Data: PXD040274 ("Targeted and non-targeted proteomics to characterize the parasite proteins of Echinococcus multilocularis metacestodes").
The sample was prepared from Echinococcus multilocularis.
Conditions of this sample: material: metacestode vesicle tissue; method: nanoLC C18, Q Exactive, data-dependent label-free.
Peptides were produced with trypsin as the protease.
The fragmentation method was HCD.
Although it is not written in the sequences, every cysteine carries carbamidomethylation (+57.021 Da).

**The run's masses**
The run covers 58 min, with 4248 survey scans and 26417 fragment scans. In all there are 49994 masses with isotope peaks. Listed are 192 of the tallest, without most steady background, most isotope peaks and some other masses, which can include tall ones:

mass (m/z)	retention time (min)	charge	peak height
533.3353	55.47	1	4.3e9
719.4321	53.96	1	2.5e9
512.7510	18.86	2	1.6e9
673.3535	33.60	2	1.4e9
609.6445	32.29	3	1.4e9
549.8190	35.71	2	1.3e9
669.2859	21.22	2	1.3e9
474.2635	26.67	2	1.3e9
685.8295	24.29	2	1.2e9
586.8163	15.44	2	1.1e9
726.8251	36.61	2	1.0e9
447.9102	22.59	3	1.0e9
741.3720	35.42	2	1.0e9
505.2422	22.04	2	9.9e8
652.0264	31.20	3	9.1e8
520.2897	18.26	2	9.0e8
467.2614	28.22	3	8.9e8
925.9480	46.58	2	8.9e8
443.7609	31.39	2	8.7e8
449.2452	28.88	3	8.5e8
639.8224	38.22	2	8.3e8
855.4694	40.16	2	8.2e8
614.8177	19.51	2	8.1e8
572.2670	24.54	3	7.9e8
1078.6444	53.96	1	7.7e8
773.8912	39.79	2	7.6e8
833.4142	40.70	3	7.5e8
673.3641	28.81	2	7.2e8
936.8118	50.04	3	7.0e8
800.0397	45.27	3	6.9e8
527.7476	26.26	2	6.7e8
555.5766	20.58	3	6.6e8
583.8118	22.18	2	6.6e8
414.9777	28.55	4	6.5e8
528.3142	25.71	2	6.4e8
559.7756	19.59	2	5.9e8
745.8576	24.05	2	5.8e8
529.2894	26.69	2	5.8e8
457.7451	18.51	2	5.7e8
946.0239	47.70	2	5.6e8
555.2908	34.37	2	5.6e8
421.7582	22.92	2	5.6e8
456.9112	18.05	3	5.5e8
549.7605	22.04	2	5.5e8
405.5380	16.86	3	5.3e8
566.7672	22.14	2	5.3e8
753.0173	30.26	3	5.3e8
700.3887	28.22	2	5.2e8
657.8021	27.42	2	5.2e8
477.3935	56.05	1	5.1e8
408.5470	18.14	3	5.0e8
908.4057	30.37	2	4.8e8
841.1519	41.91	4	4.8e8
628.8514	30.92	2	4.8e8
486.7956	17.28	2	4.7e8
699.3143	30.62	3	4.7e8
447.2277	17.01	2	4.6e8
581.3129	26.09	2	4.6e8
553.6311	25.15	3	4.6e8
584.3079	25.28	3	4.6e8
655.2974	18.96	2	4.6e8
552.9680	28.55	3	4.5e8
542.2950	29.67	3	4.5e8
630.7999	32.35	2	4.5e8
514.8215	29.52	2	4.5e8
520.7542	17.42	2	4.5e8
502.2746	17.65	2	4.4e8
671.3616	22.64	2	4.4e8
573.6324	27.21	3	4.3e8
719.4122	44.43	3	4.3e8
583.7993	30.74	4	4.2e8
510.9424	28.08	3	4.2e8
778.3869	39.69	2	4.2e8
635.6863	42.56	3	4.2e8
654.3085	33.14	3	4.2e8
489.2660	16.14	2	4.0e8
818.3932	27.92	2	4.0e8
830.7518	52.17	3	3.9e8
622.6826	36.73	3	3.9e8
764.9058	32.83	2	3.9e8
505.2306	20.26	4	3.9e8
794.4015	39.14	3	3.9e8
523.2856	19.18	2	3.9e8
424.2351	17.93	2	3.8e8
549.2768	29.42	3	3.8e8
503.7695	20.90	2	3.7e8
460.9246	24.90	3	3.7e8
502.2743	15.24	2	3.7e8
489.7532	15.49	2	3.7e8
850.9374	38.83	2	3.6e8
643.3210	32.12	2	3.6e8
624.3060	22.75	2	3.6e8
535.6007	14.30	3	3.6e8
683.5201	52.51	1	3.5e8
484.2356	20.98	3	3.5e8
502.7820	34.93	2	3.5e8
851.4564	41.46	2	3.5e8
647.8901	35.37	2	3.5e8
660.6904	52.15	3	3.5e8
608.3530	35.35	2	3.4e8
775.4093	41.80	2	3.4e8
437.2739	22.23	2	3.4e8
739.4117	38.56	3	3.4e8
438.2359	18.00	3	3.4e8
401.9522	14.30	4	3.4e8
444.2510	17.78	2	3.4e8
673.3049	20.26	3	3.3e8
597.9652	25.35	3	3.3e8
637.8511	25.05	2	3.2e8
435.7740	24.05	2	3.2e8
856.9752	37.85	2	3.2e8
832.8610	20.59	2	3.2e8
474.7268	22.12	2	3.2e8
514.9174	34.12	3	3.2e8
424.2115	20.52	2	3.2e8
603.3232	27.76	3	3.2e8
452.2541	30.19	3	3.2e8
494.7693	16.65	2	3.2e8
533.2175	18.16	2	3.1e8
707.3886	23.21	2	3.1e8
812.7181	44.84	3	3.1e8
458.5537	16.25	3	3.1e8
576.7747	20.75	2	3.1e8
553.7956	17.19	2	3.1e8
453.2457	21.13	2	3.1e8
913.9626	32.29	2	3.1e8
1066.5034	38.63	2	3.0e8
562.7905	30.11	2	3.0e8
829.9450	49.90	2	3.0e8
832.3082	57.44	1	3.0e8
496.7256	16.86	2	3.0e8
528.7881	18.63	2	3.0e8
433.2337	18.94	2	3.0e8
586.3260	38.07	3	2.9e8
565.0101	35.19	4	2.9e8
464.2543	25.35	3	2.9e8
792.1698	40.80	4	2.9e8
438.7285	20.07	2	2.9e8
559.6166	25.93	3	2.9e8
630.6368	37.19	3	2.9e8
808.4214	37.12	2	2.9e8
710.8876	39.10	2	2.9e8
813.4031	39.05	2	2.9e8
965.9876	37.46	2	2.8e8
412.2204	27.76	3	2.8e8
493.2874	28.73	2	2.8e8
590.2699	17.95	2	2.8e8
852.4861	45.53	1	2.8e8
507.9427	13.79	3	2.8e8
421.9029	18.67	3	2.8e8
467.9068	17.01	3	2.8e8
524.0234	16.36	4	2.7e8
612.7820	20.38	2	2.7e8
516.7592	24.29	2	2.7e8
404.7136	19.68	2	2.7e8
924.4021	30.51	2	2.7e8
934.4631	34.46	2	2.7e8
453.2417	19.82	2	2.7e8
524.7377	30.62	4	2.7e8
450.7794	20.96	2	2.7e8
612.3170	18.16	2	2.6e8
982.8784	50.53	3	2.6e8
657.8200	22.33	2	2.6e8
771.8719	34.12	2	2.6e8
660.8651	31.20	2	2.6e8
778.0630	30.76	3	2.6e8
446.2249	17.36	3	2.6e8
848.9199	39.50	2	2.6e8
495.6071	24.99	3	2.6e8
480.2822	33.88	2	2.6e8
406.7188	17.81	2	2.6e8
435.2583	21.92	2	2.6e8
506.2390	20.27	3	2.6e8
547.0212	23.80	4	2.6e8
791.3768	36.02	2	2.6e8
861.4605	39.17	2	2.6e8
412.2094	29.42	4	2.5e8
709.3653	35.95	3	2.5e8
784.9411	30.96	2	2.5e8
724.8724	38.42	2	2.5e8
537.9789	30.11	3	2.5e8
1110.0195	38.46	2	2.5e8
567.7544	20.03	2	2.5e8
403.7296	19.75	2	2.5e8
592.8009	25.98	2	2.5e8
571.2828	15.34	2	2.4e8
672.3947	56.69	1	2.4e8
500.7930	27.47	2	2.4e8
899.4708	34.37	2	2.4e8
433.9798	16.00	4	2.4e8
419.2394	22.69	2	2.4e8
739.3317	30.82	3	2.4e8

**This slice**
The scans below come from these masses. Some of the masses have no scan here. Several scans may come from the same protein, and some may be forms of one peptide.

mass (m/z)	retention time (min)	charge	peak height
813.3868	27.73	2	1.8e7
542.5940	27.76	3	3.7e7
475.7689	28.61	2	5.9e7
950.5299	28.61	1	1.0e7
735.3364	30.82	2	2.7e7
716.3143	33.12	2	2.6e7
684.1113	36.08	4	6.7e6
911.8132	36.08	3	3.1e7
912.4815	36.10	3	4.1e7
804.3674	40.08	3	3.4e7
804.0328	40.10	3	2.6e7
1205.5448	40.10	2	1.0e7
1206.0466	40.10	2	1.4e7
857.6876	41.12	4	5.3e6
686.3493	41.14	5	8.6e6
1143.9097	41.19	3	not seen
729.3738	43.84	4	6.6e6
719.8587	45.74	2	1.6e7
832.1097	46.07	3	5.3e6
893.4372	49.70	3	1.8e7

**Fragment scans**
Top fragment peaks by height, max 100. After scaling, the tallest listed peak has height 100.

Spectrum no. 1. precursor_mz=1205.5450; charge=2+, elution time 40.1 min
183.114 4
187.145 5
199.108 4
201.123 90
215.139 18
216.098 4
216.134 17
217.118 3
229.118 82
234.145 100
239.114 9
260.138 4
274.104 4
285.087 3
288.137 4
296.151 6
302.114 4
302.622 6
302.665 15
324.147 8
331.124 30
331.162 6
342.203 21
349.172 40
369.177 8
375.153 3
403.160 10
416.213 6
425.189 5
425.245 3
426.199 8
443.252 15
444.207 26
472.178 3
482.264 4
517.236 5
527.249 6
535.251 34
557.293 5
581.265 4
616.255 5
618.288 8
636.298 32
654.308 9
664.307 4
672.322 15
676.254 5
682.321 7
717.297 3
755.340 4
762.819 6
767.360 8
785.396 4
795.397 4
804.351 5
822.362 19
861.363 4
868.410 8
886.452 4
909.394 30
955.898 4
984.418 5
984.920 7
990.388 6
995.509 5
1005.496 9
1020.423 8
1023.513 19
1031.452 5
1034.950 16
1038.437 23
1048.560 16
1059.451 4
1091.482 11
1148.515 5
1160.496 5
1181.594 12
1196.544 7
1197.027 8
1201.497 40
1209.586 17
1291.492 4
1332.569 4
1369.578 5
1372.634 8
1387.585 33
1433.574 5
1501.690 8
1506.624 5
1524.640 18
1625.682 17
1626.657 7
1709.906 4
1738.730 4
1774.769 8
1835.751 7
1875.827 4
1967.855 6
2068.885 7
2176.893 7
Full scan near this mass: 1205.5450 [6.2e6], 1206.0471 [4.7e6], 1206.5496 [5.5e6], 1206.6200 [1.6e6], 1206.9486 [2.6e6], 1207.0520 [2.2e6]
Fragment assignments: {"y2 +SK": 234.145, "y3 +D": 349.172, "y4 +W": 535.251, "y5 +T": 636.298, "y7 +GE": 822.362, "y8 +S": 909.394, "y9 +E": 1038.437, "y10 +Y": 1201.497, "y11 +W": 1387.585, "y12 +H": 1524.640, "y12(2+)": 762.819, "y13 +T": 1625.682, "y16(2+) +GDI": 955.898, "y17 +G": 1967.855, "y17(2+)": 984.418, "y18 +T": 2068.885, "y18(2+)": 1034.950, "y19(2+) +I": 1091.482, "b2 +DI": 229.118, "b3 +I": 342.203, "b4 +T": 443.252, "b6 +GG": 557.293, "b7 +D": 672.322, "b8 +I": 785.396, "b9 +T": 886.452, "b10 +H": 1023.513, "b11 +W": 1209.586, "b12 +Y": 1372.634, "b13 +E": 1501.690, "b16 +SGE": 1774.769, "b17 +T": 1875.827, "b18(2+) +W": 1031.452, "y2-H2O": 216.134, "y2-NH3": 217.118, "y3-H2O": 331.162, "y4-H2O": 517.236, "y5-H2O": 618.288, "y7-H2O": 804.351, "y9-H2O": 1020.423, "y11-H2O": 1369.578, "y12-H2O": 1506.624, "y14-NH3(2+)": 861.363, "b4-H2O": 425.245, "b5-H2O": 482.264, "b7-H2O": 654.308, "b10-H2O": 1005.496, "a2": 201.123, "a10": 995.509, "a11": 1181.594, "precursor-H2O(2+)": 1196.544, "precursor-NH3(2+)": 1197.027, "int IT-CO": 187.145, "int IT": 215.139, "int TGG": 216.098, "int TH": 239.114, "int TW-CO": 260.138, "int ESG": 274.104, "int TW": 288.137, "int HW-CO": 296.151, "int WD": 302.114, "int HW": 324.147, "int TGGD": 331.124, "int SGET": 375.153, "int TWD": 403.160, "int HWYE": 616.255, "y17(2+) 13C": 984.920}
Call: DIITGGDITHWYESGETWDSK
How sure: firm

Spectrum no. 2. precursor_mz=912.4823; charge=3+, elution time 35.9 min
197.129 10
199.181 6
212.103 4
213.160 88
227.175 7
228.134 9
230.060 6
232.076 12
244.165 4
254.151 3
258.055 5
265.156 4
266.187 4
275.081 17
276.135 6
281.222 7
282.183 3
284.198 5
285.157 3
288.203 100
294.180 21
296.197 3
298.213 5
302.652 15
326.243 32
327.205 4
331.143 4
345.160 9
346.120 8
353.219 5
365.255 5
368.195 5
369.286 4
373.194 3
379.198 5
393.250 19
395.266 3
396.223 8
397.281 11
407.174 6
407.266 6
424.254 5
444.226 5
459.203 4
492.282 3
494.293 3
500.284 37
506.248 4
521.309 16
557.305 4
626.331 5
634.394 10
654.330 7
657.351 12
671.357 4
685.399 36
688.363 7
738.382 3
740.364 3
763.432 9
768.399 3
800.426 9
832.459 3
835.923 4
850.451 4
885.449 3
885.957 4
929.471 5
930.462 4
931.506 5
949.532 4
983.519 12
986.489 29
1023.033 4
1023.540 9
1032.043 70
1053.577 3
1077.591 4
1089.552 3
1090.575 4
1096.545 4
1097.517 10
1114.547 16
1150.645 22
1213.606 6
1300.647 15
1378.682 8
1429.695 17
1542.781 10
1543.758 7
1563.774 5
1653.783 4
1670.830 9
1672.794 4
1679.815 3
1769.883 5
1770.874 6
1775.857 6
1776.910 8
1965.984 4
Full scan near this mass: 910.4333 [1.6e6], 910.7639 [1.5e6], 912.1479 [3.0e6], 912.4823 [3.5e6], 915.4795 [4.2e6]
Fragment assignments: {"y2 +LR": 288.203, "y4 +PD": 500.284, "y6 +GK": 685.399, "y7 +D": 800.426, "y8 +E": 929.471, "y9 +G": 986.489, "y10 +Q": 1114.547, "y11 +V": 1213.606, "y12 +S": 1300.647, "y13 +E": 1429.695, "y14 +I": 1542.781, "y15 +Q": 1670.830, "y15(2+)": 835.923, "y16 +V": 1769.883, "y16(2+)": 885.449, "y18(2+) +PV": 983.519, "y19(2+) +P": 1032.043, "b2 +VL": 213.160, "b3 +L": 326.243, "b4 +A": 397.281, "b5 +C": 557.305, "b6 +N": 671.357, "b7 +P": 768.399, "y10-H2O": 1096.545, "y10-NH3": 1097.517, "y15-NH3": 1653.783, "y19-H2O(2+)": 1023.033, "y19-NH3(2+)": 1023.540, "b6-NH3": 654.330, "a4": 369.286, "int PV": 197.129, "int LL-CO": 199.181, "int NP": 212.103, "int LL": 227.175, "int VQ": 228.134, "int AC": 232.076, "int CN": 275.081, "int VQG": 285.157, "int PPV": 294.180, "int PVV": 296.197, "int LLA": 298.213, "int VVQ": 327.205, "int LAC": 345.160, "int ACN": 346.120, "int PPVV": 393.250, "int PVVQ": 424.254, "int LACN": 459.203, "int PPVVQ": 521.309, "int PPVVQI": 634.394, "y16(2+) 13C": 885.957, "y16 13C": 1770.874}
Call: VLLACNPPVVQIESVQGEDGKPDLR as its M+2 isotope
How sure: firm

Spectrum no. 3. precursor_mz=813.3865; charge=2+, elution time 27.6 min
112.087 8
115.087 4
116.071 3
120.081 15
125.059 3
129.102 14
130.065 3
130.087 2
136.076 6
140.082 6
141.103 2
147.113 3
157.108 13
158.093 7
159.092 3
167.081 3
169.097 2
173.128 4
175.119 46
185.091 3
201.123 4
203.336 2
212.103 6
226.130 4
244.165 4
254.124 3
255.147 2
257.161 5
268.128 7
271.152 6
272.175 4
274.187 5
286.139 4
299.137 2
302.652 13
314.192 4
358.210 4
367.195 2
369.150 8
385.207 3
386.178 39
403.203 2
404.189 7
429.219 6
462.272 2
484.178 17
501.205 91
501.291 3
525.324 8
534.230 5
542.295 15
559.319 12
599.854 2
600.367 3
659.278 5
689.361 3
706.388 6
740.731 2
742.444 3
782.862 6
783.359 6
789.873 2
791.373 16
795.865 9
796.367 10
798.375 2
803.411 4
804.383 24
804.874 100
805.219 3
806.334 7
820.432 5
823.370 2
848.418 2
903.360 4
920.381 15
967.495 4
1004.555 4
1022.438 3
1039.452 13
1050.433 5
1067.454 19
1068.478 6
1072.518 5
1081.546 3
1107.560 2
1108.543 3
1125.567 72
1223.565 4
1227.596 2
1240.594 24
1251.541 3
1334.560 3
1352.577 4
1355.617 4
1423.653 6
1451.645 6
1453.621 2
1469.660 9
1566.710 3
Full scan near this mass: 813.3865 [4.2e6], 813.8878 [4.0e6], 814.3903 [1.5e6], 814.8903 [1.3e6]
Fragment assignments: {"y1 +R": 175.119, "y2 +V": 274.187, "y4 +ST": 462.272, "y5 +P": 559.319, "y6 +F": 706.388, "y7 +N": 820.432, "y8 +F": 967.495, "y10 +GT": 1125.567, "y11 +D": 1240.594, "y12 +D": 1355.617, "y13 +N": 1469.660, "b2 +RN": 271.152, "b3 +D": 386.178, "b4 +D": 501.205, "b6 +GT": 659.278, "b7 +F": 806.334, "b8 +N": 920.381, "b9 +F": 1067.454, "b9(2+)": 534.230, "b11 +PS": 1251.541, "b12 +T": 1352.577, "b13 +V": 1451.645, "y1-H2O": 157.108, "y1-NH3": 158.093, "y2-NH3": 257.161, "y3-NH3": 358.210, "y5-NH3": 542.295, "y6-NH3": 689.361, "y7-NH3": 803.411, "y10-H2O": 1107.560, "y10-NH3": 1108.543, "y11-NH3": 1223.565, "b2-NH3": 254.124, "b3-NH3": 369.150, "b4-NH3": 484.178, "b8-NH3": 903.360, "b9-NH3": 1050.433, "b12-H2O": 1334.560, "a9": 1039.452, "a13": 1423.653, "precursor-H2O(2+)": 804.383, "precursor-NH3(2+)": 804.874, "int PS-H2O": 167.081, "int TV-CO": 173.128, "int PS": 185.091, "int TV": 201.123, "int PST-H2O": 268.128, "int PST": 286.139, "int PSTV": 385.207, "Imm-R-NH3": 112.087, "Imm-F": 120.081}
Call: RNDDGTFNFPSTVR
How sure: firm

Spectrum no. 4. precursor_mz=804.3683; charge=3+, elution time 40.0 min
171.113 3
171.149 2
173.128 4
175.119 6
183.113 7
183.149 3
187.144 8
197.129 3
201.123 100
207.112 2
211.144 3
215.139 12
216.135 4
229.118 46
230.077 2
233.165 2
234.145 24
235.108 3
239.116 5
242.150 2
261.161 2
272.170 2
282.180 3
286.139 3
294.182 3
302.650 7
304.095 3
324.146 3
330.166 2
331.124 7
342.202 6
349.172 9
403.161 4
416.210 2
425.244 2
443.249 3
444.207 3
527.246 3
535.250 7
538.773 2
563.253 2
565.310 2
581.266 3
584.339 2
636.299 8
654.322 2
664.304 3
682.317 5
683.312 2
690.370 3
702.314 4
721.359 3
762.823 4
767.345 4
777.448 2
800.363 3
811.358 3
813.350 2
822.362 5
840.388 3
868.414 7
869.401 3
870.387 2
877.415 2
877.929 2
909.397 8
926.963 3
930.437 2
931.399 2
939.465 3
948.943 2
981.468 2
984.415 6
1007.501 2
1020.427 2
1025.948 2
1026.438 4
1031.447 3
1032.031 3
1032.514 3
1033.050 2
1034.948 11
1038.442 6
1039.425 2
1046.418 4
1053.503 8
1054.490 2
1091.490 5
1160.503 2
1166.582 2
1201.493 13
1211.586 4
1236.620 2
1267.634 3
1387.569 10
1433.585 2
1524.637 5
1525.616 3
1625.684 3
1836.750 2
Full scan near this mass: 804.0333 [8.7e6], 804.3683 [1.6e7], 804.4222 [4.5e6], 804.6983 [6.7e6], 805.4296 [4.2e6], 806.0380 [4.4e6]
Fragment assignments: {"y2 +SK": 234.145, "y3 +D": 349.172, "y4 +W": 535.250, "y5 +T": 636.299, "y7 +GE": 822.362, "y8 +S": 909.397, "y9 +E": 1038.442, "y10 +Y": 1201.493, "y11 +W": 1387.569, "y12 +H": 1524.637, "y12(2+)": 762.823, "y13 +T": 1625.684, "y13(2+)": 813.350, "y17(2+)": 984.415, "y18(2+) +T": 1034.948, "y19(2+) +I": 1091.490, "b2 +DI": 229.118, "b3 +I": 342.202, "b4 +T": 443.249, "y2-H2O": 216.135, "y9-H2O": 1020.427, "y18-H2O(2+)": 1025.948, "y18-NH3(2+)": 1026.438, "b4-H2O": 425.244, "a2": 201.123, "int IT-CO": 187.144, "int IT-H2O": 197.129, "int IT": 215.139, "int GGD": 230.077, "int TH": 239.116, "int GDI": 286.139, "int HW": 324.146, "int DIT": 330.166, "int TGGD": 331.124, "int TWD": 403.161}
Call: DIITGGDITHWYESGETWDSK as its M+1 isotope
How sure: firm

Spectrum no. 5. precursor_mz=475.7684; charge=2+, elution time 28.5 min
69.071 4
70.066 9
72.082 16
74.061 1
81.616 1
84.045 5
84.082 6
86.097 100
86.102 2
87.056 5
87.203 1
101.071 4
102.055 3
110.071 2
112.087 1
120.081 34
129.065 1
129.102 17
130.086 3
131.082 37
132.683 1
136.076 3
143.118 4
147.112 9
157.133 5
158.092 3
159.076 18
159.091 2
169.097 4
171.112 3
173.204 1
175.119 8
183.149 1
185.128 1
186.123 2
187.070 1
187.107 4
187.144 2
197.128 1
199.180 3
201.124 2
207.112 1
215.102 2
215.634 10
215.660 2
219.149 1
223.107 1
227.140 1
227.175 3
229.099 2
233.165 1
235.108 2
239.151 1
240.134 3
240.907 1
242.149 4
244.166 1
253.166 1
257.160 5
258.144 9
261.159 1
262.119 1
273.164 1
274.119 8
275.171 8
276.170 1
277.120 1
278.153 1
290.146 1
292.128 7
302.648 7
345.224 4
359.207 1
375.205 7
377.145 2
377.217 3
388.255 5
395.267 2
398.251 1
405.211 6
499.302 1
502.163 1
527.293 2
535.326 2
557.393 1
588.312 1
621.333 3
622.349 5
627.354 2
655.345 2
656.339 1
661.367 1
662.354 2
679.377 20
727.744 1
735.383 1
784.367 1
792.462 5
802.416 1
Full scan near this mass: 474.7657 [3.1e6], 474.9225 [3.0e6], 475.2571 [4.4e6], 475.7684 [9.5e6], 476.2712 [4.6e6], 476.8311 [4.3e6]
Fragment assignments: {"y1 +K": 147.112, "y2 +Q": 275.171, "y3 +L": 388.255, "y4 +F": 535.326, "y5 +S": 622.349, "y6 +G": 679.377, "y7 +I": 792.462, "b2 +SA": 159.076, "y1-H2O": 129.102, "y1-NH3": 130.086, "y2-H2O": 257.160, "y2-NH3": 258.144, "y6-H2O": 661.367, "y6-NH3": 662.354, "a2": 131.082, "a3": 244.166, "int IG-CO": 143.118, "int AI-CO": 157.133, "int IG": 171.112, "int AI": 185.128, "int SF-CO": 207.112, "int FL-CO": 233.165, "int SF": 235.108, "int LQ": 242.149, "int FL": 261.159, "int GSF-H2O": 274.119, "int GSF": 292.128, "int IGSF": 405.211, "Imm-Q-NH3": 84.045, "Imm-K-NH3": 84.082, "Imm-L/I": 86.097, "Imm-Q": 101.071, "Imm-F": 120.081}
Call: SAIGSFLQK
How sure: firm

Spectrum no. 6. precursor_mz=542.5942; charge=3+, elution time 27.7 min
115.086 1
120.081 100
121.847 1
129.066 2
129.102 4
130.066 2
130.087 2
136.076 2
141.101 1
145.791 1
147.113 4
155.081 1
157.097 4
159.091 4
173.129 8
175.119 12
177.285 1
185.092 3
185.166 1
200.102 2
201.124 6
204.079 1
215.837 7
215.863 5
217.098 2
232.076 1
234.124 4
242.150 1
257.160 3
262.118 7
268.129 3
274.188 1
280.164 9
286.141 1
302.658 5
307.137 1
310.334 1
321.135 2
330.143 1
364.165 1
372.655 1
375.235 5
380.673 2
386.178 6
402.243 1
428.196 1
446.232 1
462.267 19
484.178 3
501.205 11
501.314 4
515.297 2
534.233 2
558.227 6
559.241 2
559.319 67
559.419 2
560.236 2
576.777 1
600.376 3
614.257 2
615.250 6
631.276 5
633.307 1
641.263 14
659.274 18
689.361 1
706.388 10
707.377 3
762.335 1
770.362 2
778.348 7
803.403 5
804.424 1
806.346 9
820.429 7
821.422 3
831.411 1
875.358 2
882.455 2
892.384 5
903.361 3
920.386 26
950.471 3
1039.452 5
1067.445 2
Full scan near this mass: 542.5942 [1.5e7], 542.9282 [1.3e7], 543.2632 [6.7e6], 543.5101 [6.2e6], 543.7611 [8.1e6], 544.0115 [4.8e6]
Same neutral mass as scan 3, at another charge and at about the same time. The peaks in common include that scan's b9, b9(2+), y1, y2, y4, y5, y6 and y7.
Fragment assignments: {"y1 +R": 175.119, "y2 +V": 274.188, "y3 +T": 375.235, "y4 +S": 462.267, "y5 +P": 559.319, "y5(2+)": 280.164, "y6 +F": 706.388, "y7 +N": 820.429, "b3 +RND": 386.178, "b4 +D": 501.205, "b5 +G": 558.227, "b6 +T": 659.274, "b6(2+)": 330.143, "b7 +F": 806.346, "b8 +N": 920.386, "b9 +F": 1067.445, "b9(2+)": 534.233, "y2-NH3": 257.160, "y6-NH3": 689.361, "y7-NH3": 803.403, "y8-NH3": 950.471, "b4-NH3": 484.178, "b6-H2O": 641.263, "b6-H2O(2+)": 321.135, "b8-NH3": 903.361, "a6": 631.276, "a7": 778.348, "a9": 1039.452, "int PS-CO": 157.097, "int TV-CO": 173.129, "int PS": 185.092, "int TV": 201.124, "int FN-CO": 234.124, "int FN": 262.118, "int PST-H2O": 268.129, "int PST": 286.141, "Imm-F": 120.081}
Call: RNDDGTFNFPSTVR
How sure: firm

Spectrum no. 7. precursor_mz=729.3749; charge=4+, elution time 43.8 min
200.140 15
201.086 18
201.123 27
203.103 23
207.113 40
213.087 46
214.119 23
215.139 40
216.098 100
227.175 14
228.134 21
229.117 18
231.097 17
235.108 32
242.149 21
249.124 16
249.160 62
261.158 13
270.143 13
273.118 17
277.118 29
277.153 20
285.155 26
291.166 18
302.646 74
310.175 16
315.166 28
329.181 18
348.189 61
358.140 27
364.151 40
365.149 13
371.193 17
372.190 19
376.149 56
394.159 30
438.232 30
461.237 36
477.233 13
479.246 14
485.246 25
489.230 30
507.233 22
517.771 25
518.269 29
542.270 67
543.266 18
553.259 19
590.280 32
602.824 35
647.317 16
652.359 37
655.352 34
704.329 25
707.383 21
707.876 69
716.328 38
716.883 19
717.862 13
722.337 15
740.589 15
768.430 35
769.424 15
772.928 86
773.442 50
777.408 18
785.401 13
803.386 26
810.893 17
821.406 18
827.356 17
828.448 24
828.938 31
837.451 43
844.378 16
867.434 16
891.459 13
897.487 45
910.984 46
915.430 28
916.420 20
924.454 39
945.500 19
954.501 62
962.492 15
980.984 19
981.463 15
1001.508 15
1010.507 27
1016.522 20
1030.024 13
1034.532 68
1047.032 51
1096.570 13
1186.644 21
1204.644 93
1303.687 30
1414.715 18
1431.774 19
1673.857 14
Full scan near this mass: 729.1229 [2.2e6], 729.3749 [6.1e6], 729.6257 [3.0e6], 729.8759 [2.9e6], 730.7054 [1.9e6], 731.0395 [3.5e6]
Fragment assignments: {"y3 +SGK": 291.166, "y4 +G": 348.189, "y5 +H": 485.246, "y6 +G": 542.270, "y7 +L": 655.352, "y8 +L": 768.430, "y9 +E": 897.487, "y10 +H": 1034.532, "y10(2+)": 517.771, "y12 +GL": 1204.644, "y12(2+)": 602.824, "y13 +V": 1303.687, "y13(2+)": 652.359, "y14 +Q": 1431.774, "y15(2+) +I": 772.928, "y16(2+) +E": 837.451, "y17(2+) +F": 910.984, "y18(2+) +S": 954.501, "y20(2+) +GQ": 1047.032, "y21(2+) +V": 1096.570, "b2 +ET": 231.097, "b3 +Y": 394.159, "b6 +ITN": 722.337, "b7 +V": 821.406, "y10-H2O": 1016.522, "y12-H2O": 1186.644, "y14-H2O(2+)": 707.383, "y14-NH3(2+)": 707.876, "y16-H2O(2+)": 828.448, "y16-NH3(2+)": 828.938, "y18-H2O(2+)": 945.500, "b2-H2O": 213.087, "b3-H2O": 376.149, "b4-H2O": 489.230, "b5-H2O": 590.280, "b6-H2O": 704.329, "b7-H2O": 803.386, "a2": 203.103, "int QV-CO": 200.140, "int SF-CO": 207.113, "int NV": 214.119, "int IT": 215.139, "int TN": 216.098, "int LL": 227.175, "int QV": 228.134, "int SF": 235.108, "int IQ": 242.149, "int FE-CO": 249.124, "int YI-CO": 249.160, "int GQS": 273.118, "int FE": 277.118, "int YI": 277.153, "int VGQ": 285.155, "int TNV": 315.166, "int ITN": 329.181, "int SFE": 364.151, "int EIQ": 371.193, "int TNVG": 372.190, "int SFEI": 477.233, "int TYIT": 479.246, "y10(2+) 13C": 518.269}
Call: ETYITNVGQSFEIQVGLHELLGHGSGK as its M+1 isotope
How sure: firm

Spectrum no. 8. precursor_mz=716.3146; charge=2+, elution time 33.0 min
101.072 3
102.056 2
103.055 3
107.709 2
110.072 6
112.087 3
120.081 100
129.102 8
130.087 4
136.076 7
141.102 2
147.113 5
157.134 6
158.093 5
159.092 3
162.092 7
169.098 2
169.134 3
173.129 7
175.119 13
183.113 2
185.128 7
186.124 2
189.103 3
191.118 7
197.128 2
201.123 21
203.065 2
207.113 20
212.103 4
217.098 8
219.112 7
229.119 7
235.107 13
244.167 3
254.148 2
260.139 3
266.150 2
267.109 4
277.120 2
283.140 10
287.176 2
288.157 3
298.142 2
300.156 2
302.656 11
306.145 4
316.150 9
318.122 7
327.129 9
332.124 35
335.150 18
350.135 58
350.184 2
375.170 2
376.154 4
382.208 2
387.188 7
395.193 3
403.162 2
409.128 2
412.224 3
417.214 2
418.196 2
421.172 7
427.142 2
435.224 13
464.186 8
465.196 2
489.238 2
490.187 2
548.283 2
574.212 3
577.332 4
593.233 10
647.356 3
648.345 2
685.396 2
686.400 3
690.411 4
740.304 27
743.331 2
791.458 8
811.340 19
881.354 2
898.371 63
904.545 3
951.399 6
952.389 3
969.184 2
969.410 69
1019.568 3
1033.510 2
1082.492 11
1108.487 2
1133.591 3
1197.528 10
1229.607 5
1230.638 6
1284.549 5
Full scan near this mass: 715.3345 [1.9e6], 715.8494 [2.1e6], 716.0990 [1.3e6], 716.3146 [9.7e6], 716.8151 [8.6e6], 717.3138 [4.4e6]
Fragment assignments: {"y1 +R": 175.119, "y2 +C": 335.150, "y4 +EE": 593.233, "y5 +F": 740.304, "y6 +A": 811.340, "y7 +S": 898.371, "y8 +A": 969.410, "y9 +I": 1082.492, "y10 +D": 1197.528, "y11 +S": 1284.549, "b2 +FS": 235.107, "b3 +D": 350.135, "y1-NH3": 158.093, "y2-NH3": 318.122, "y8-H2O": 951.399, "y8-NH3": 952.389, "b2-H2O": 217.098, "b3-H2O": 332.124, "a2": 207.113, "int IA-CO": 157.134, "int IA": 185.128, "int AF-CO": 191.118, "int DI-CO": 201.123, "int SD": 203.065, "int AF": 219.112, "int DI": 229.119, "int FE": 277.120, "int SDI-H2O": 298.142, "int DIA": 300.156, "int SAF": 306.145, "int SDI": 316.150, "int SDIA": 387.188, "Imm-E": 102.056, "Imm-R-NH3": 112.087, "Imm-F": 120.081}
Call: FSDIASAFEECR
How sure: firm

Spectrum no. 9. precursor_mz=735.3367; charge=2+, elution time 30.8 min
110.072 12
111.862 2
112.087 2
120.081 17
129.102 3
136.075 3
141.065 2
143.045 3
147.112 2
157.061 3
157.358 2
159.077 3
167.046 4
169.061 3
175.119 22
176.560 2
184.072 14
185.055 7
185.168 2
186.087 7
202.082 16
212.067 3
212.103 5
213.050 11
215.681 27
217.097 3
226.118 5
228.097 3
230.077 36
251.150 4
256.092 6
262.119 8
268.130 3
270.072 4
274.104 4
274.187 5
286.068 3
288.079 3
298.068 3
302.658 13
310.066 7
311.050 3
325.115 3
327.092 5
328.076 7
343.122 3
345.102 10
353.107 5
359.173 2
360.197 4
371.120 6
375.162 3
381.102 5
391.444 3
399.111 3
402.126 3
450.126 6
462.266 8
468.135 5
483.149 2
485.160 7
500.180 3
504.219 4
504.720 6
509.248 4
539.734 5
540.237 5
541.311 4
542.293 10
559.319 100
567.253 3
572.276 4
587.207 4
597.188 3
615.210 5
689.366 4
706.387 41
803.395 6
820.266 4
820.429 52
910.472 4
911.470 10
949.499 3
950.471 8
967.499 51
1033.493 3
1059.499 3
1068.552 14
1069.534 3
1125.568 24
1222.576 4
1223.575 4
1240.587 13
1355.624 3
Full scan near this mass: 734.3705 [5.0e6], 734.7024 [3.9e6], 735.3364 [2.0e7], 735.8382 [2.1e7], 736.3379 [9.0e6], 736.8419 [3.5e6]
Relative to scan 3, this peptide measures about 156.10 Da lighter. Shared peaks include that scan's y4, y5, y6, y7, y8, y10, y11 and y12. Shifted by that mass: that scan's b3 to 230.077 (b2 here), b4 to 345.102 (b3 here).
Fragment assignments: {"y1 +R": 175.119, "y2 +V": 274.187, "y4 +ST": 462.266, "y5 +P": 559.319, "y6 +F": 706.387, "y7 +N": 820.429, "y8 +F": 967.499, "y9 +T": 1068.552, "y10 +G": 1125.568, "y11 +D": 1240.587, "y12 +D": 1355.624, "b2 +ND": 230.077, "b3 +D": 345.102, "b4 +G": 402.126, "y5-H2O": 541.311, "y5-NH3": 542.293, "y6-NH3": 689.366, "y8-NH3": 950.471, "y11-H2O": 1222.576, "y11-NH3": 1223.575, "b2-H2O": 212.067, "b2-NH3": 213.050, "b3-H2O": 327.092, "b3-NH3": 328.076, "b5-H2O": 485.160, "a2": 202.082, "int GT-H2O": 141.065, "int GT": 159.077, "int DGT-H2O": 256.092, "int FN": 262.119, "int DGT": 274.104, "int NFP": 359.173, "Imm-R-NH3": 112.087, "Imm-F": 120.081}
Call: NDDGTFNFPSTVR
How sure: firm

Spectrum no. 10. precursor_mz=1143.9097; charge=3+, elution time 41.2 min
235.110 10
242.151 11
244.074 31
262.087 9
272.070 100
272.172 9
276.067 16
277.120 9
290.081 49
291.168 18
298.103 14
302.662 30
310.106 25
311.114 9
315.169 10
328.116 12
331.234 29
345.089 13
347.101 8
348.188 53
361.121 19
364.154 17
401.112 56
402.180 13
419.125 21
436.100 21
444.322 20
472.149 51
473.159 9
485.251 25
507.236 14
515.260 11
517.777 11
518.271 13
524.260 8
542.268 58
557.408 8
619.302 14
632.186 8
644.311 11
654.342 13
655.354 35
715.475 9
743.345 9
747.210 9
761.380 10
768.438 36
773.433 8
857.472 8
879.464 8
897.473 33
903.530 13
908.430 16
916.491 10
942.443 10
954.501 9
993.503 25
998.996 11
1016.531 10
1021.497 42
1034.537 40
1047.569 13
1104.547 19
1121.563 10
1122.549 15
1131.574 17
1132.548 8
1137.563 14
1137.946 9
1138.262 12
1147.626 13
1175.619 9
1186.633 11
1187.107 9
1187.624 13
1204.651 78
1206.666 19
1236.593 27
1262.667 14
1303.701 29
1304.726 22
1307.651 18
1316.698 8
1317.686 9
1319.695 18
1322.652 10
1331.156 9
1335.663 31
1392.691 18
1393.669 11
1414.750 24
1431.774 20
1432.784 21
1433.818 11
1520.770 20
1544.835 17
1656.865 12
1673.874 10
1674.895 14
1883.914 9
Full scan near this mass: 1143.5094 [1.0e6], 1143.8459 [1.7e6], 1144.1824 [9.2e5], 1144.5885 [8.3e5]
Fragment assignments: {"y3 +SGK": 291.168, "y4 +G": 348.188, "y5 +H": 485.251, "y6 +G": 542.268, "y7 +L": 655.354, "y8 +L": 768.438, "y9 +E": 897.473, "y10 +H": 1034.537, "y10(2+)": 517.777, "y11 +L": 1147.626, "y12 +G": 1204.651, "y13 +V": 1303.701, "y14 +Q": 1431.774, "y15 +I": 1544.835, "y16 +E": 1673.874, "y18(2+) +SF": 954.501, "y30(2+)": 1656.865, "b4": 515.260, "b5 +E": 644.311, "b8 +TYI": 1021.497, "b9 +T": 1122.549, "b10 +N": 1236.593, "b11 +V": 1335.663, "b12 +G": 1392.691, "b16": 1883.914, "b16(2+)": 942.443, "b17(2+) +I": 998.996, "y6-H2O": 524.260, "y9-H2O": 879.464, "y10-H2O": 1016.531, "y12-H2O": 1186.633, "y12-NH3": 1187.624, "y14-NH3": 1414.750, "b9-H2O": 1104.547, "b20-NH3(2+)": 1132.548, "a8": 993.503, "precursor-NH3(3+)": 1137.563, "int SF": 235.110, "int IQ": 242.151, "int FE": 277.120, "int TNV": 315.169, "int SFE": 364.154, "y14 13C": 1432.784}
Call: DKDRETYITNVGQSFEIQVGLHELLGHGSGK as its M+2 isotope
How sure: good
Could also be: DKDRETYITNVGQSFEIQ(deam)VGLHELLGHGSGK as its M+1 isotope (speculative)
The extra dalton could be deamidation or an isotope peak.

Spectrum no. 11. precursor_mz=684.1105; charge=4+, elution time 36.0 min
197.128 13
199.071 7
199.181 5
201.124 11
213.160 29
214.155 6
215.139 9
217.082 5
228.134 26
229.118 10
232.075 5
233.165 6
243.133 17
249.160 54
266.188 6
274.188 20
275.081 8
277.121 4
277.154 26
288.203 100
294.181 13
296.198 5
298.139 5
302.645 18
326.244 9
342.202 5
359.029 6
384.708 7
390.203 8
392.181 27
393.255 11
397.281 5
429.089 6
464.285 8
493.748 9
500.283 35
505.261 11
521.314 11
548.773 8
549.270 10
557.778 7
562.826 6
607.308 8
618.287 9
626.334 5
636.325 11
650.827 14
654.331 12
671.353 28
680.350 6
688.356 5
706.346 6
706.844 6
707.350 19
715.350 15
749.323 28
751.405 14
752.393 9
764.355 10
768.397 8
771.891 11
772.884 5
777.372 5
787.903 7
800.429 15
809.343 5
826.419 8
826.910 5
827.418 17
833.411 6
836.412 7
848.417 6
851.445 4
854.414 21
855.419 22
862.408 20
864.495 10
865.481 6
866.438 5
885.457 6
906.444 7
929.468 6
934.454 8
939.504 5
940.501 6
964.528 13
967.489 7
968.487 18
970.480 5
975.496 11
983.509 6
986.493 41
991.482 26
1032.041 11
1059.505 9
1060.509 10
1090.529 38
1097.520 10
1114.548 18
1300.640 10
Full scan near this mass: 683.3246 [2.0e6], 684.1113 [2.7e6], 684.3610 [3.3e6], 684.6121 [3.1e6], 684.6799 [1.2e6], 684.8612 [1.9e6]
Fragment assignments: {"y2 +LR": 288.203, "y4 +PD": 500.283, "y7 +DGK": 800.429, "y8 +E": 929.468, "y9 +G": 986.493, "y9(2+)": 493.748, "y10 +Q": 1114.548, "y10(2+)": 557.778, "y11(2+) +V": 607.308, "y12 +S": 1300.640, "y12(2+)": 650.827, "y13(2+) +E": 715.350, "y14(2+) +I": 771.891, "y16(2+) +VQ": 885.457, "y18(2+) +PV": 983.509, "y19(2+) +P": 1032.041, "b2 +VL": 213.160, "b3 +L": 326.244, "b4 +A": 397.281, "b6 +CN": 671.353, "b9 +PPV": 964.528, "y9-H2O": 968.487, "y10-NH3": 1097.520, "y10-H2O(2+)": 548.773, "y10-NH3(2+)": 549.270, "y13-H2O(2+)": 706.346, "y15-H2O(2+)": 826.910, "b6-NH3": 654.331, "int PV": 197.128, "int ES-H2O": 199.071, "int DL-CO": 201.124, "int IE-CO": 215.139, "int ES": 217.082, "int VQ": 228.134, "int DL": 229.118, "int AC": 232.075, "int IE": 243.133, "int CN": 275.081, "int PPV": 294.181, "int PVV": 296.198, "y13-H2O(2+) 13C": 706.844}
Call: VLLACNPPVVQIESVQGEDGKPDLR
How sure: firm
Probable co-eluting peptide: YLDLIMNDDVR (2+, m/z 683.84): y2 274.188, b2 277.154, b3 392.181, y5 618.287, y6 749.323, y7 862.408, y8 975.496

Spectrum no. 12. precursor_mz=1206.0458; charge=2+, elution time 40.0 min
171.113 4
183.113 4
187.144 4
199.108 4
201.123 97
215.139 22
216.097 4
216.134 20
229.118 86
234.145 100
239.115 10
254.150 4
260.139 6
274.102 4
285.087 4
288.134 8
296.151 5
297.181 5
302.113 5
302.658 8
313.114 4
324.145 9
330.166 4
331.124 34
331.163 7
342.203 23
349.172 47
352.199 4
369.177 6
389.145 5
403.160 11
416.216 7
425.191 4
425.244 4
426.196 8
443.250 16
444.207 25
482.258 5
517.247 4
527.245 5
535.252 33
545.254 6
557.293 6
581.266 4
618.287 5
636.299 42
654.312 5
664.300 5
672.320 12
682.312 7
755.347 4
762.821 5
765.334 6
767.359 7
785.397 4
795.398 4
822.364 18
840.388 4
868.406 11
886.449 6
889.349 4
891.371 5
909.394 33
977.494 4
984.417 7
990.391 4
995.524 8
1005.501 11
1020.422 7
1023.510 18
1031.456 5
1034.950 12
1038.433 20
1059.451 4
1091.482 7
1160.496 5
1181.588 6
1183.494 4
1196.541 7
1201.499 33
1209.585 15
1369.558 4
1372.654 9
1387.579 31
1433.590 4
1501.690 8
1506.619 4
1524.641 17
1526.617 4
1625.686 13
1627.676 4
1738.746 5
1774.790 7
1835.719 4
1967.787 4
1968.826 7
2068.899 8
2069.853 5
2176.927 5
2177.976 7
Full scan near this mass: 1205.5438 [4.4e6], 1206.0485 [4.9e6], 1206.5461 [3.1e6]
Fragment assignments: {"y2 +SK": 234.145, "y3 +D": 349.172, "y4 +W": 535.252, "y5 +T": 636.299, "y6 +E": 765.334, "y7 +G": 822.364, "y8 +S": 909.394, "y9 +E": 1038.433, "y10 +Y": 1201.499, "y11 +W": 1387.579, "y12 +H": 1524.641, "y12(2+)": 762.821, "y13 +T": 1625.686, "y17(2+)": 984.417, "y18 +T": 2068.899, "y18(2+)": 1034.950, "y19(2+) +I": 1091.482, "b2 +DI": 229.118, "b3 +I": 342.203, "b4 +T": 443.250, "b6 +GG": 557.293, "b7 +D": 672.320, "b8 +I": 785.397, "b9 +T": 886.449, "b10 +H": 1023.510, "b11 +W": 1209.585, "b12 +Y": 1372.654, "b13 +E": 1501.690, "b16 +SGE": 1774.790, "b18(2+) +TW": 1031.456, "b19 +D": 2176.927, "y2-H2O": 216.134, "y3-H2O": 331.163, "y4-H2O": 517.247, "y5-H2O": 618.287, "y8-H2O": 891.371, "y9-H2O": 1020.422, "y10-H2O": 1183.494, "y11-H2O": 1369.558, "y12-H2O": 1506.619, "b4-H2O": 425.244, "b5-H2O": 482.258, "b7-H2O": 654.312, "b10-H2O": 1005.501, "a2": 201.123, "a11": 1181.588, "precursor-H2O(2+)": 1196.541, "int IT-CO": 187.144, "int IT": 215.139, "int TGG": 216.097, "int TH": 239.115, "int TW-CO": 260.139, "int ESG": 274.102, "int TW": 288.134, "int HW-CO": 296.151, "int WD": 302.113, "int HW": 324.145, "int DIT": 330.166, "int TGGD": 331.124, "int ITH": 352.199, "int WDS": 389.145, "int TWD": 403.160, "int THW": 425.191}
Call: DIITGGDITHWYESGETWDSK as its M+1 isotope
How sure: firm

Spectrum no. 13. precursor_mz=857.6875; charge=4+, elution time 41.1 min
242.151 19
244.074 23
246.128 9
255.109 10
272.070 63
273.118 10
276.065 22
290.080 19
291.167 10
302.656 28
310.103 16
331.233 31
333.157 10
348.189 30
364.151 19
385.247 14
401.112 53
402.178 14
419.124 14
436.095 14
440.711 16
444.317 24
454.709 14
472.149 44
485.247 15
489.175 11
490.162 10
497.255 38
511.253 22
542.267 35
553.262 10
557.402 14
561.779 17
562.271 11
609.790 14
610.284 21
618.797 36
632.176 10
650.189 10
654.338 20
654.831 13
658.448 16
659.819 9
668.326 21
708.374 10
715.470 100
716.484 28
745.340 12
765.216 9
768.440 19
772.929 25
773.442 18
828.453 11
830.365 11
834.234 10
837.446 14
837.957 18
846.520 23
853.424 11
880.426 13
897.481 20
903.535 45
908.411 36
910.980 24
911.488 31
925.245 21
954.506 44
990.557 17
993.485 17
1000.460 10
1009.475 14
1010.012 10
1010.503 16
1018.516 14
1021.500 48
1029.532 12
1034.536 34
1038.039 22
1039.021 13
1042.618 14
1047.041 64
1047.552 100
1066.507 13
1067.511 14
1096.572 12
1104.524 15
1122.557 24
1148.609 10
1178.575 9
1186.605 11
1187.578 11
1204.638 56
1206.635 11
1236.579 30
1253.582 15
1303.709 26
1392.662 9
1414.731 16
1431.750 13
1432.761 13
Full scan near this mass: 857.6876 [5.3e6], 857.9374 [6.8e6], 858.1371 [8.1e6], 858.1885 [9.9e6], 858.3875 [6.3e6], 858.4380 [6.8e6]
Fragment assignments: {"y3 +SGK": 291.167, "y4 +G": 348.189, "y5 +H": 485.247, "y6 +G": 542.267, "y8 +LL": 768.440, "y9 +E": 897.481, "y10 +H": 1034.536, "y12 +GL": 1204.638, "y13 +V": 1303.709, "y14 +Q": 1431.750, "y15(2+) +I": 772.929, "y16(2+) +E": 837.446, "y17(2+) +F": 910.980, "y18(2+) +S": 954.506, "y19(2+) +Q": 1018.516, "y20(2+) +G": 1047.041, "y21(2+) +V": 1096.572, "b6": 745.340, "b7 +Y": 908.411, "b7(2+)": 454.709, "b8 +I": 1021.500, "b8(2+)": 511.253, "b9 +T": 1122.557, "b9(2+)": 561.779, "b10 +N": 1236.579, "b10(2+)": 618.797, "b11(2+) +V": 668.326, "b12 +G": 1392.662, "y14-NH3": 1414.731, "y16-H2O(2+)": 828.453, "y19-NH3(2+)": 1010.012, "y20-H2O(2+)": 1038.039, "b4-H2O": 497.255, "b9-H2O": 1104.524, "b9-NH3(2+)": 553.262, "b10-H2O(2+)": 609.790, "b10-NH3(2+)": 610.284, "b11-NH3(2+)": 659.819, "precursor-NH3(4+)": 853.424, "int IQ": 242.151, "int GQS-H2O": 255.109, "int GQS": 273.118, "int SFE": 364.151, "y17(2+) 13C": 911.488, "y14 13C": 1432.761}
Call: DKDRETYITNVGQSFEIQVGLHELLGHGSGK
How sure: firm

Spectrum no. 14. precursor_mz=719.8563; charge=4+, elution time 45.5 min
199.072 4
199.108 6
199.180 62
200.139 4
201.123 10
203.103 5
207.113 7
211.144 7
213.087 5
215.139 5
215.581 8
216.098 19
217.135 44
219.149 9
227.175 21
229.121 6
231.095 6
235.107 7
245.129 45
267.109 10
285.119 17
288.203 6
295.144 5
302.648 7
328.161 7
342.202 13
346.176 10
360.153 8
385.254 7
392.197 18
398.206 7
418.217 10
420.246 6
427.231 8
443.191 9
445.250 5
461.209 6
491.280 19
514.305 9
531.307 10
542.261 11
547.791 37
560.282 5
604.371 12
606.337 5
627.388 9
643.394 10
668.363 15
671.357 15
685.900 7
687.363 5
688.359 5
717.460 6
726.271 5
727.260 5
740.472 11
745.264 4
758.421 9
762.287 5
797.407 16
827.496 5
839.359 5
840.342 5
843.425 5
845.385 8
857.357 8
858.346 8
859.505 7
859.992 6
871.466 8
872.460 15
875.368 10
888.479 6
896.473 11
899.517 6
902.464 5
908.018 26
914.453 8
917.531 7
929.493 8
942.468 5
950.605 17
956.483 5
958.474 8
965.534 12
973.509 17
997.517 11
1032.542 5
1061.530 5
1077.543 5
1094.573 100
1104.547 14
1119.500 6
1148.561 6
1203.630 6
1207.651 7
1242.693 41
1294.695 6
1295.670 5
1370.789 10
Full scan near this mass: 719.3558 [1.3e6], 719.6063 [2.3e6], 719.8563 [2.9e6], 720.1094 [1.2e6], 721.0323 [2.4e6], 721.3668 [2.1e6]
Fragment assignments: {"y3 +GWR": 418.217, "y4 +L": 531.307, "y5 +H": 668.363, "y6 +E": 797.407, "y7 +V": 896.473, "y8 +T": 997.517, "y9 +P": 1094.573, "y9(2+)": 547.791, "y10 +I": 1207.651, "y11 +S": 1294.695, "b4": 360.153, "b8": 762.287, "b9 +I": 875.368, "b11 +PF": 1119.500, "y9-NH3": 1077.543, "b8-NH3": 745.264, "b9-H2O": 857.357, "b9-NH3": 858.346, "int PFF": 392.197}
Call: STGNSEEGIPFFVNTSIPTVEHLGWR as its M+2 isotope
How sure: fair
Could also be: STGNSEEGIPFFVN(deam)TSIPTVEHLGWR as its M+1 isotope (speculative)
The extra dalton could be deamidation or an isotope peak.

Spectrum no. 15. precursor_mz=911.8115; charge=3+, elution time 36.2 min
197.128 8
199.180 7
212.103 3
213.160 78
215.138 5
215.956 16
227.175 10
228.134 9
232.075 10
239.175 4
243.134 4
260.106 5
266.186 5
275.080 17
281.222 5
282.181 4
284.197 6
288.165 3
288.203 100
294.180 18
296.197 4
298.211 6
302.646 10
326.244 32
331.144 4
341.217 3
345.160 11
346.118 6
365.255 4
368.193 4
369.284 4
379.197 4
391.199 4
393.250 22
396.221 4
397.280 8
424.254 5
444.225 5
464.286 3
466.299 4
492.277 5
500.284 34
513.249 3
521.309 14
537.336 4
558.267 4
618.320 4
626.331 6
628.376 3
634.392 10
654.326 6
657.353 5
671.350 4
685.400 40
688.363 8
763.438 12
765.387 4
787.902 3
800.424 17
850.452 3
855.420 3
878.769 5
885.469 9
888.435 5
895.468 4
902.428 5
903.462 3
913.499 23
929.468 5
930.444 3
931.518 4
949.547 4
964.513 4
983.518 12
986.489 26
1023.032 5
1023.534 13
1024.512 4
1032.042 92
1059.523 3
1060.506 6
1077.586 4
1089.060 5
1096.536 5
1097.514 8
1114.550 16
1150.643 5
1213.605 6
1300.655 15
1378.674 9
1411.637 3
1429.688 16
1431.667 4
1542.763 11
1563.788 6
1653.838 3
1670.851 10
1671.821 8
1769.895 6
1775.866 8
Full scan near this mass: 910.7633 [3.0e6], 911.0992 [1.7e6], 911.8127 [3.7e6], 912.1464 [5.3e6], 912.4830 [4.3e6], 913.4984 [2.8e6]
Same neutral mass as scan 11, at another charge and at about the same time. The peaks in common include that scan's y4, y7, y8, y9, y10, y12, y18(2+) and y19(2+).
Fragment assignments: {"y2 +LR": 288.203, "y4 +PD": 500.284, "y5 +K": 628.376, "y6 +G": 685.400, "y7 +D": 800.424, "y8 +E": 929.468, "y9 +G": 986.489, "y10 +Q": 1114.550, "y11 +V": 1213.605, "y12 +S": 1300.655, "y13 +E": 1429.688, "y14 +I": 1542.763, "y15 +Q": 1670.851, "y16 +V": 1769.895, "y18(2+) +PV": 983.518, "y19(2+) +P": 1032.042, "y20(2+) +N": 1089.060, "b2 +VL": 213.160, "b3 +L": 326.244, "b4 +A": 397.280, "b6 +CN": 671.350, "y10-H2O": 1096.536, "y10-NH3": 1097.514, "y19-H2O(2+)": 1023.032, "y19-NH3(2+)": 1023.534, "b6-NH3": 654.326, "a4": 369.284, "int PV": 197.128, "int LL-CO": 199.180, "int NP": 212.103, "int IE-CO": 215.138, "int LL": 227.175, "int VQ": 228.134, "int AC": 232.075, "int IE": 243.134, "int CN": 275.080, "int PPV": 294.180, "int PVV": 296.197, "int LLA": 298.211, "int VQI": 341.217, "int LAC": 345.160, "int ACN": 346.118, "int PPVV": 393.250, "int PVVQ": 424.254, "int PPVVQ": 521.309, "int PVVQI": 537.336, "int PPVVQI": 634.392}
Call: VLLACNPPVVQIESVQGEDGKPDLR
How sure: firm

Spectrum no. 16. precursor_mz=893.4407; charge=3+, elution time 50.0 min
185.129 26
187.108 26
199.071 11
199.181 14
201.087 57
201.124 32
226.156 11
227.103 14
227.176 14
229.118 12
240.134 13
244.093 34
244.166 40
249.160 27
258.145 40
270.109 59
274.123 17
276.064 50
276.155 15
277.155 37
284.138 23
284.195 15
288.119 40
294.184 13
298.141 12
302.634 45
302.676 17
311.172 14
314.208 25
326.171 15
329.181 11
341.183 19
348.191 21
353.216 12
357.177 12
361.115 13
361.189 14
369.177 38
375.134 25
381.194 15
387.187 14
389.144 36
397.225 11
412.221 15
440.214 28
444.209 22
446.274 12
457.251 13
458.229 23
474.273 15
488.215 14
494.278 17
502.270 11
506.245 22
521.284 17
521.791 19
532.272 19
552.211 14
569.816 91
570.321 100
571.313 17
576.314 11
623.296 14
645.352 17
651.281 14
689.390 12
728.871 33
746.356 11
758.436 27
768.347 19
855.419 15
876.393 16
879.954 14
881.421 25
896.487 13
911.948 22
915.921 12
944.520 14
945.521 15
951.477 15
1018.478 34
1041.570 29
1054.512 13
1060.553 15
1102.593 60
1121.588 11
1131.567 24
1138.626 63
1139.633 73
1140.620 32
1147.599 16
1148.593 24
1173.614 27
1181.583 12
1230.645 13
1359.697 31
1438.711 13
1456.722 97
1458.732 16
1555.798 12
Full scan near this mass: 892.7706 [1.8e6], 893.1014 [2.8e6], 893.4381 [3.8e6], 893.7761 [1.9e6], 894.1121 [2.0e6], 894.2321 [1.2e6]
Fragment assignments: {"y2 +EK": 276.155, "y4 +TE": 506.245, "y6 +FD": 768.347, "y7 +I": 881.421, "y8 +H": 1018.478, "y9 +L": 1131.567, "y10 +V": 1230.645, "y11 +E": 1359.697, "y12 +P": 1456.722, "y12(2+)": 728.871, "y13 +V": 1555.798, "y15(2+) +CD": 915.921, "b2 +AE": 201.087, "b3 +S": 288.119, "b4 +V": 387.187, "b5 +A": 458.229, "b6 +I": 571.313, "y2-H2O": 258.145, "y12-H2O": 1438.711, "b3-H2O": 270.109, "b4-H2O": 369.177, "b5-H2O": 440.214, "int VAI": 284.195, "int VPE": 326.171, "int AIY": 348.191, "int CDV": 375.134, "int LCDV": 488.215, "int YLCD": 552.211, "int PEVLH": 576.314}
Call: AESVAIYLCDVPEVLHIFDTEEK as its M+1 isotope
How sure: firm

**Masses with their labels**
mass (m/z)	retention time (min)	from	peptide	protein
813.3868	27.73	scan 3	RNDDGTFNFPSTVR	Dipeptidyl peptidase 3 (A0A068YK72)
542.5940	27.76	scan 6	RNDDGTFNFPSTVR	Dipeptidyl peptidase 3 (A0A068YK72)
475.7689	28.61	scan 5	SAIGSFLQK	Dipeptidyl peptidase 3 (A0A068YK72)
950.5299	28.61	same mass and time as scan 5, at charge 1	SAIGSFLQK	Dipeptidyl peptidase 3 (A0A068YK72)
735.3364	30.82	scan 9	NDDGTFNFPSTVR	Dipeptidyl peptidase 3 (A0A068YK72)
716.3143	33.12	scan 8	FSDIASAFEECR	Dipeptidyl peptidase 3 (A0A068YK72)
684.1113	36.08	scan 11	VLLACNPPVVQIESVQGEDGKPDLR	Dipeptidyl peptidase 3 (A0A068YK72)
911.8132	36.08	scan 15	VLLACNPPVVQIESVQGEDGKPDLR	Dipeptidyl peptidase 3 (A0A068YK72)
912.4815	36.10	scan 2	VLLACNPPVVQIESVQGEDGKPDLR as its M+2 isotope	Dipeptidyl peptidase 3 (A0A068YK72)
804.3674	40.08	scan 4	DIITGGDITHWYESGETWDSK as its M+1 isotope	Dipeptidyl peptidase 3 (A0A068YK72)
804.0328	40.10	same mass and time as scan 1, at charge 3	DIITGGDITHWYESGETWDSK	Dipeptidyl peptidase 3 (A0A068YK72)
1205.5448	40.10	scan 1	DIITGGDITHWYESGETWDSK	Dipeptidyl peptidase 3 (A0A068YK72)
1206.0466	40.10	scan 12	DIITGGDITHWYESGETWDSK as its M+1 isotope	Dipeptidyl peptidase 3 (A0A068YK72)
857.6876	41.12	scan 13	DKDRETYITNVGQSFEIQVGLHELLGHGSGK	Dipeptidyl peptidase 3 (A0A068YK72)
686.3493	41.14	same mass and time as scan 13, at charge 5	DKDRETYITNVGQSFEIQVGLHELLGHGSGK	Dipeptidyl peptidase 3 (A0A068YK72)
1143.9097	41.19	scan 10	DKDRETYITNVGQSFEIQVGLHELLGHGSGK as its M+2 isotope	Dipeptidyl peptidase 3 (A0A068YK72)
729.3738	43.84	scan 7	ETYITNVGQSFEIQVGLHELLGHGSGK as its M+1 isotope	Dipeptidyl peptidase 3 (A0A068YK72)
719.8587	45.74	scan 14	STGNSEEGIPFFVNTSIPTVEHLGWR as its M+2 isotope (uncertain)	Dipeptidyl peptidase 3 (A0A068YK72)
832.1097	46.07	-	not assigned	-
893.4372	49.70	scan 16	AESVAIYLCDVPEVLHIFDTEEK as its M+1 isotope	Dipeptidyl peptidase 3 (A0A068YK72)

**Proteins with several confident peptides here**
- Scans 1, 2, 3, 4, 5, 6, 7, 8, 9, 10, 11, 12, 13, 14, 15 and 16: 10 peptides of Dipeptidyl peptidase 3 (EmuJ_001028100, A0A068YK72). These scans cover residues 418-448, 452-521, 572-596, 610-618 and 624-649 of its 726 residues.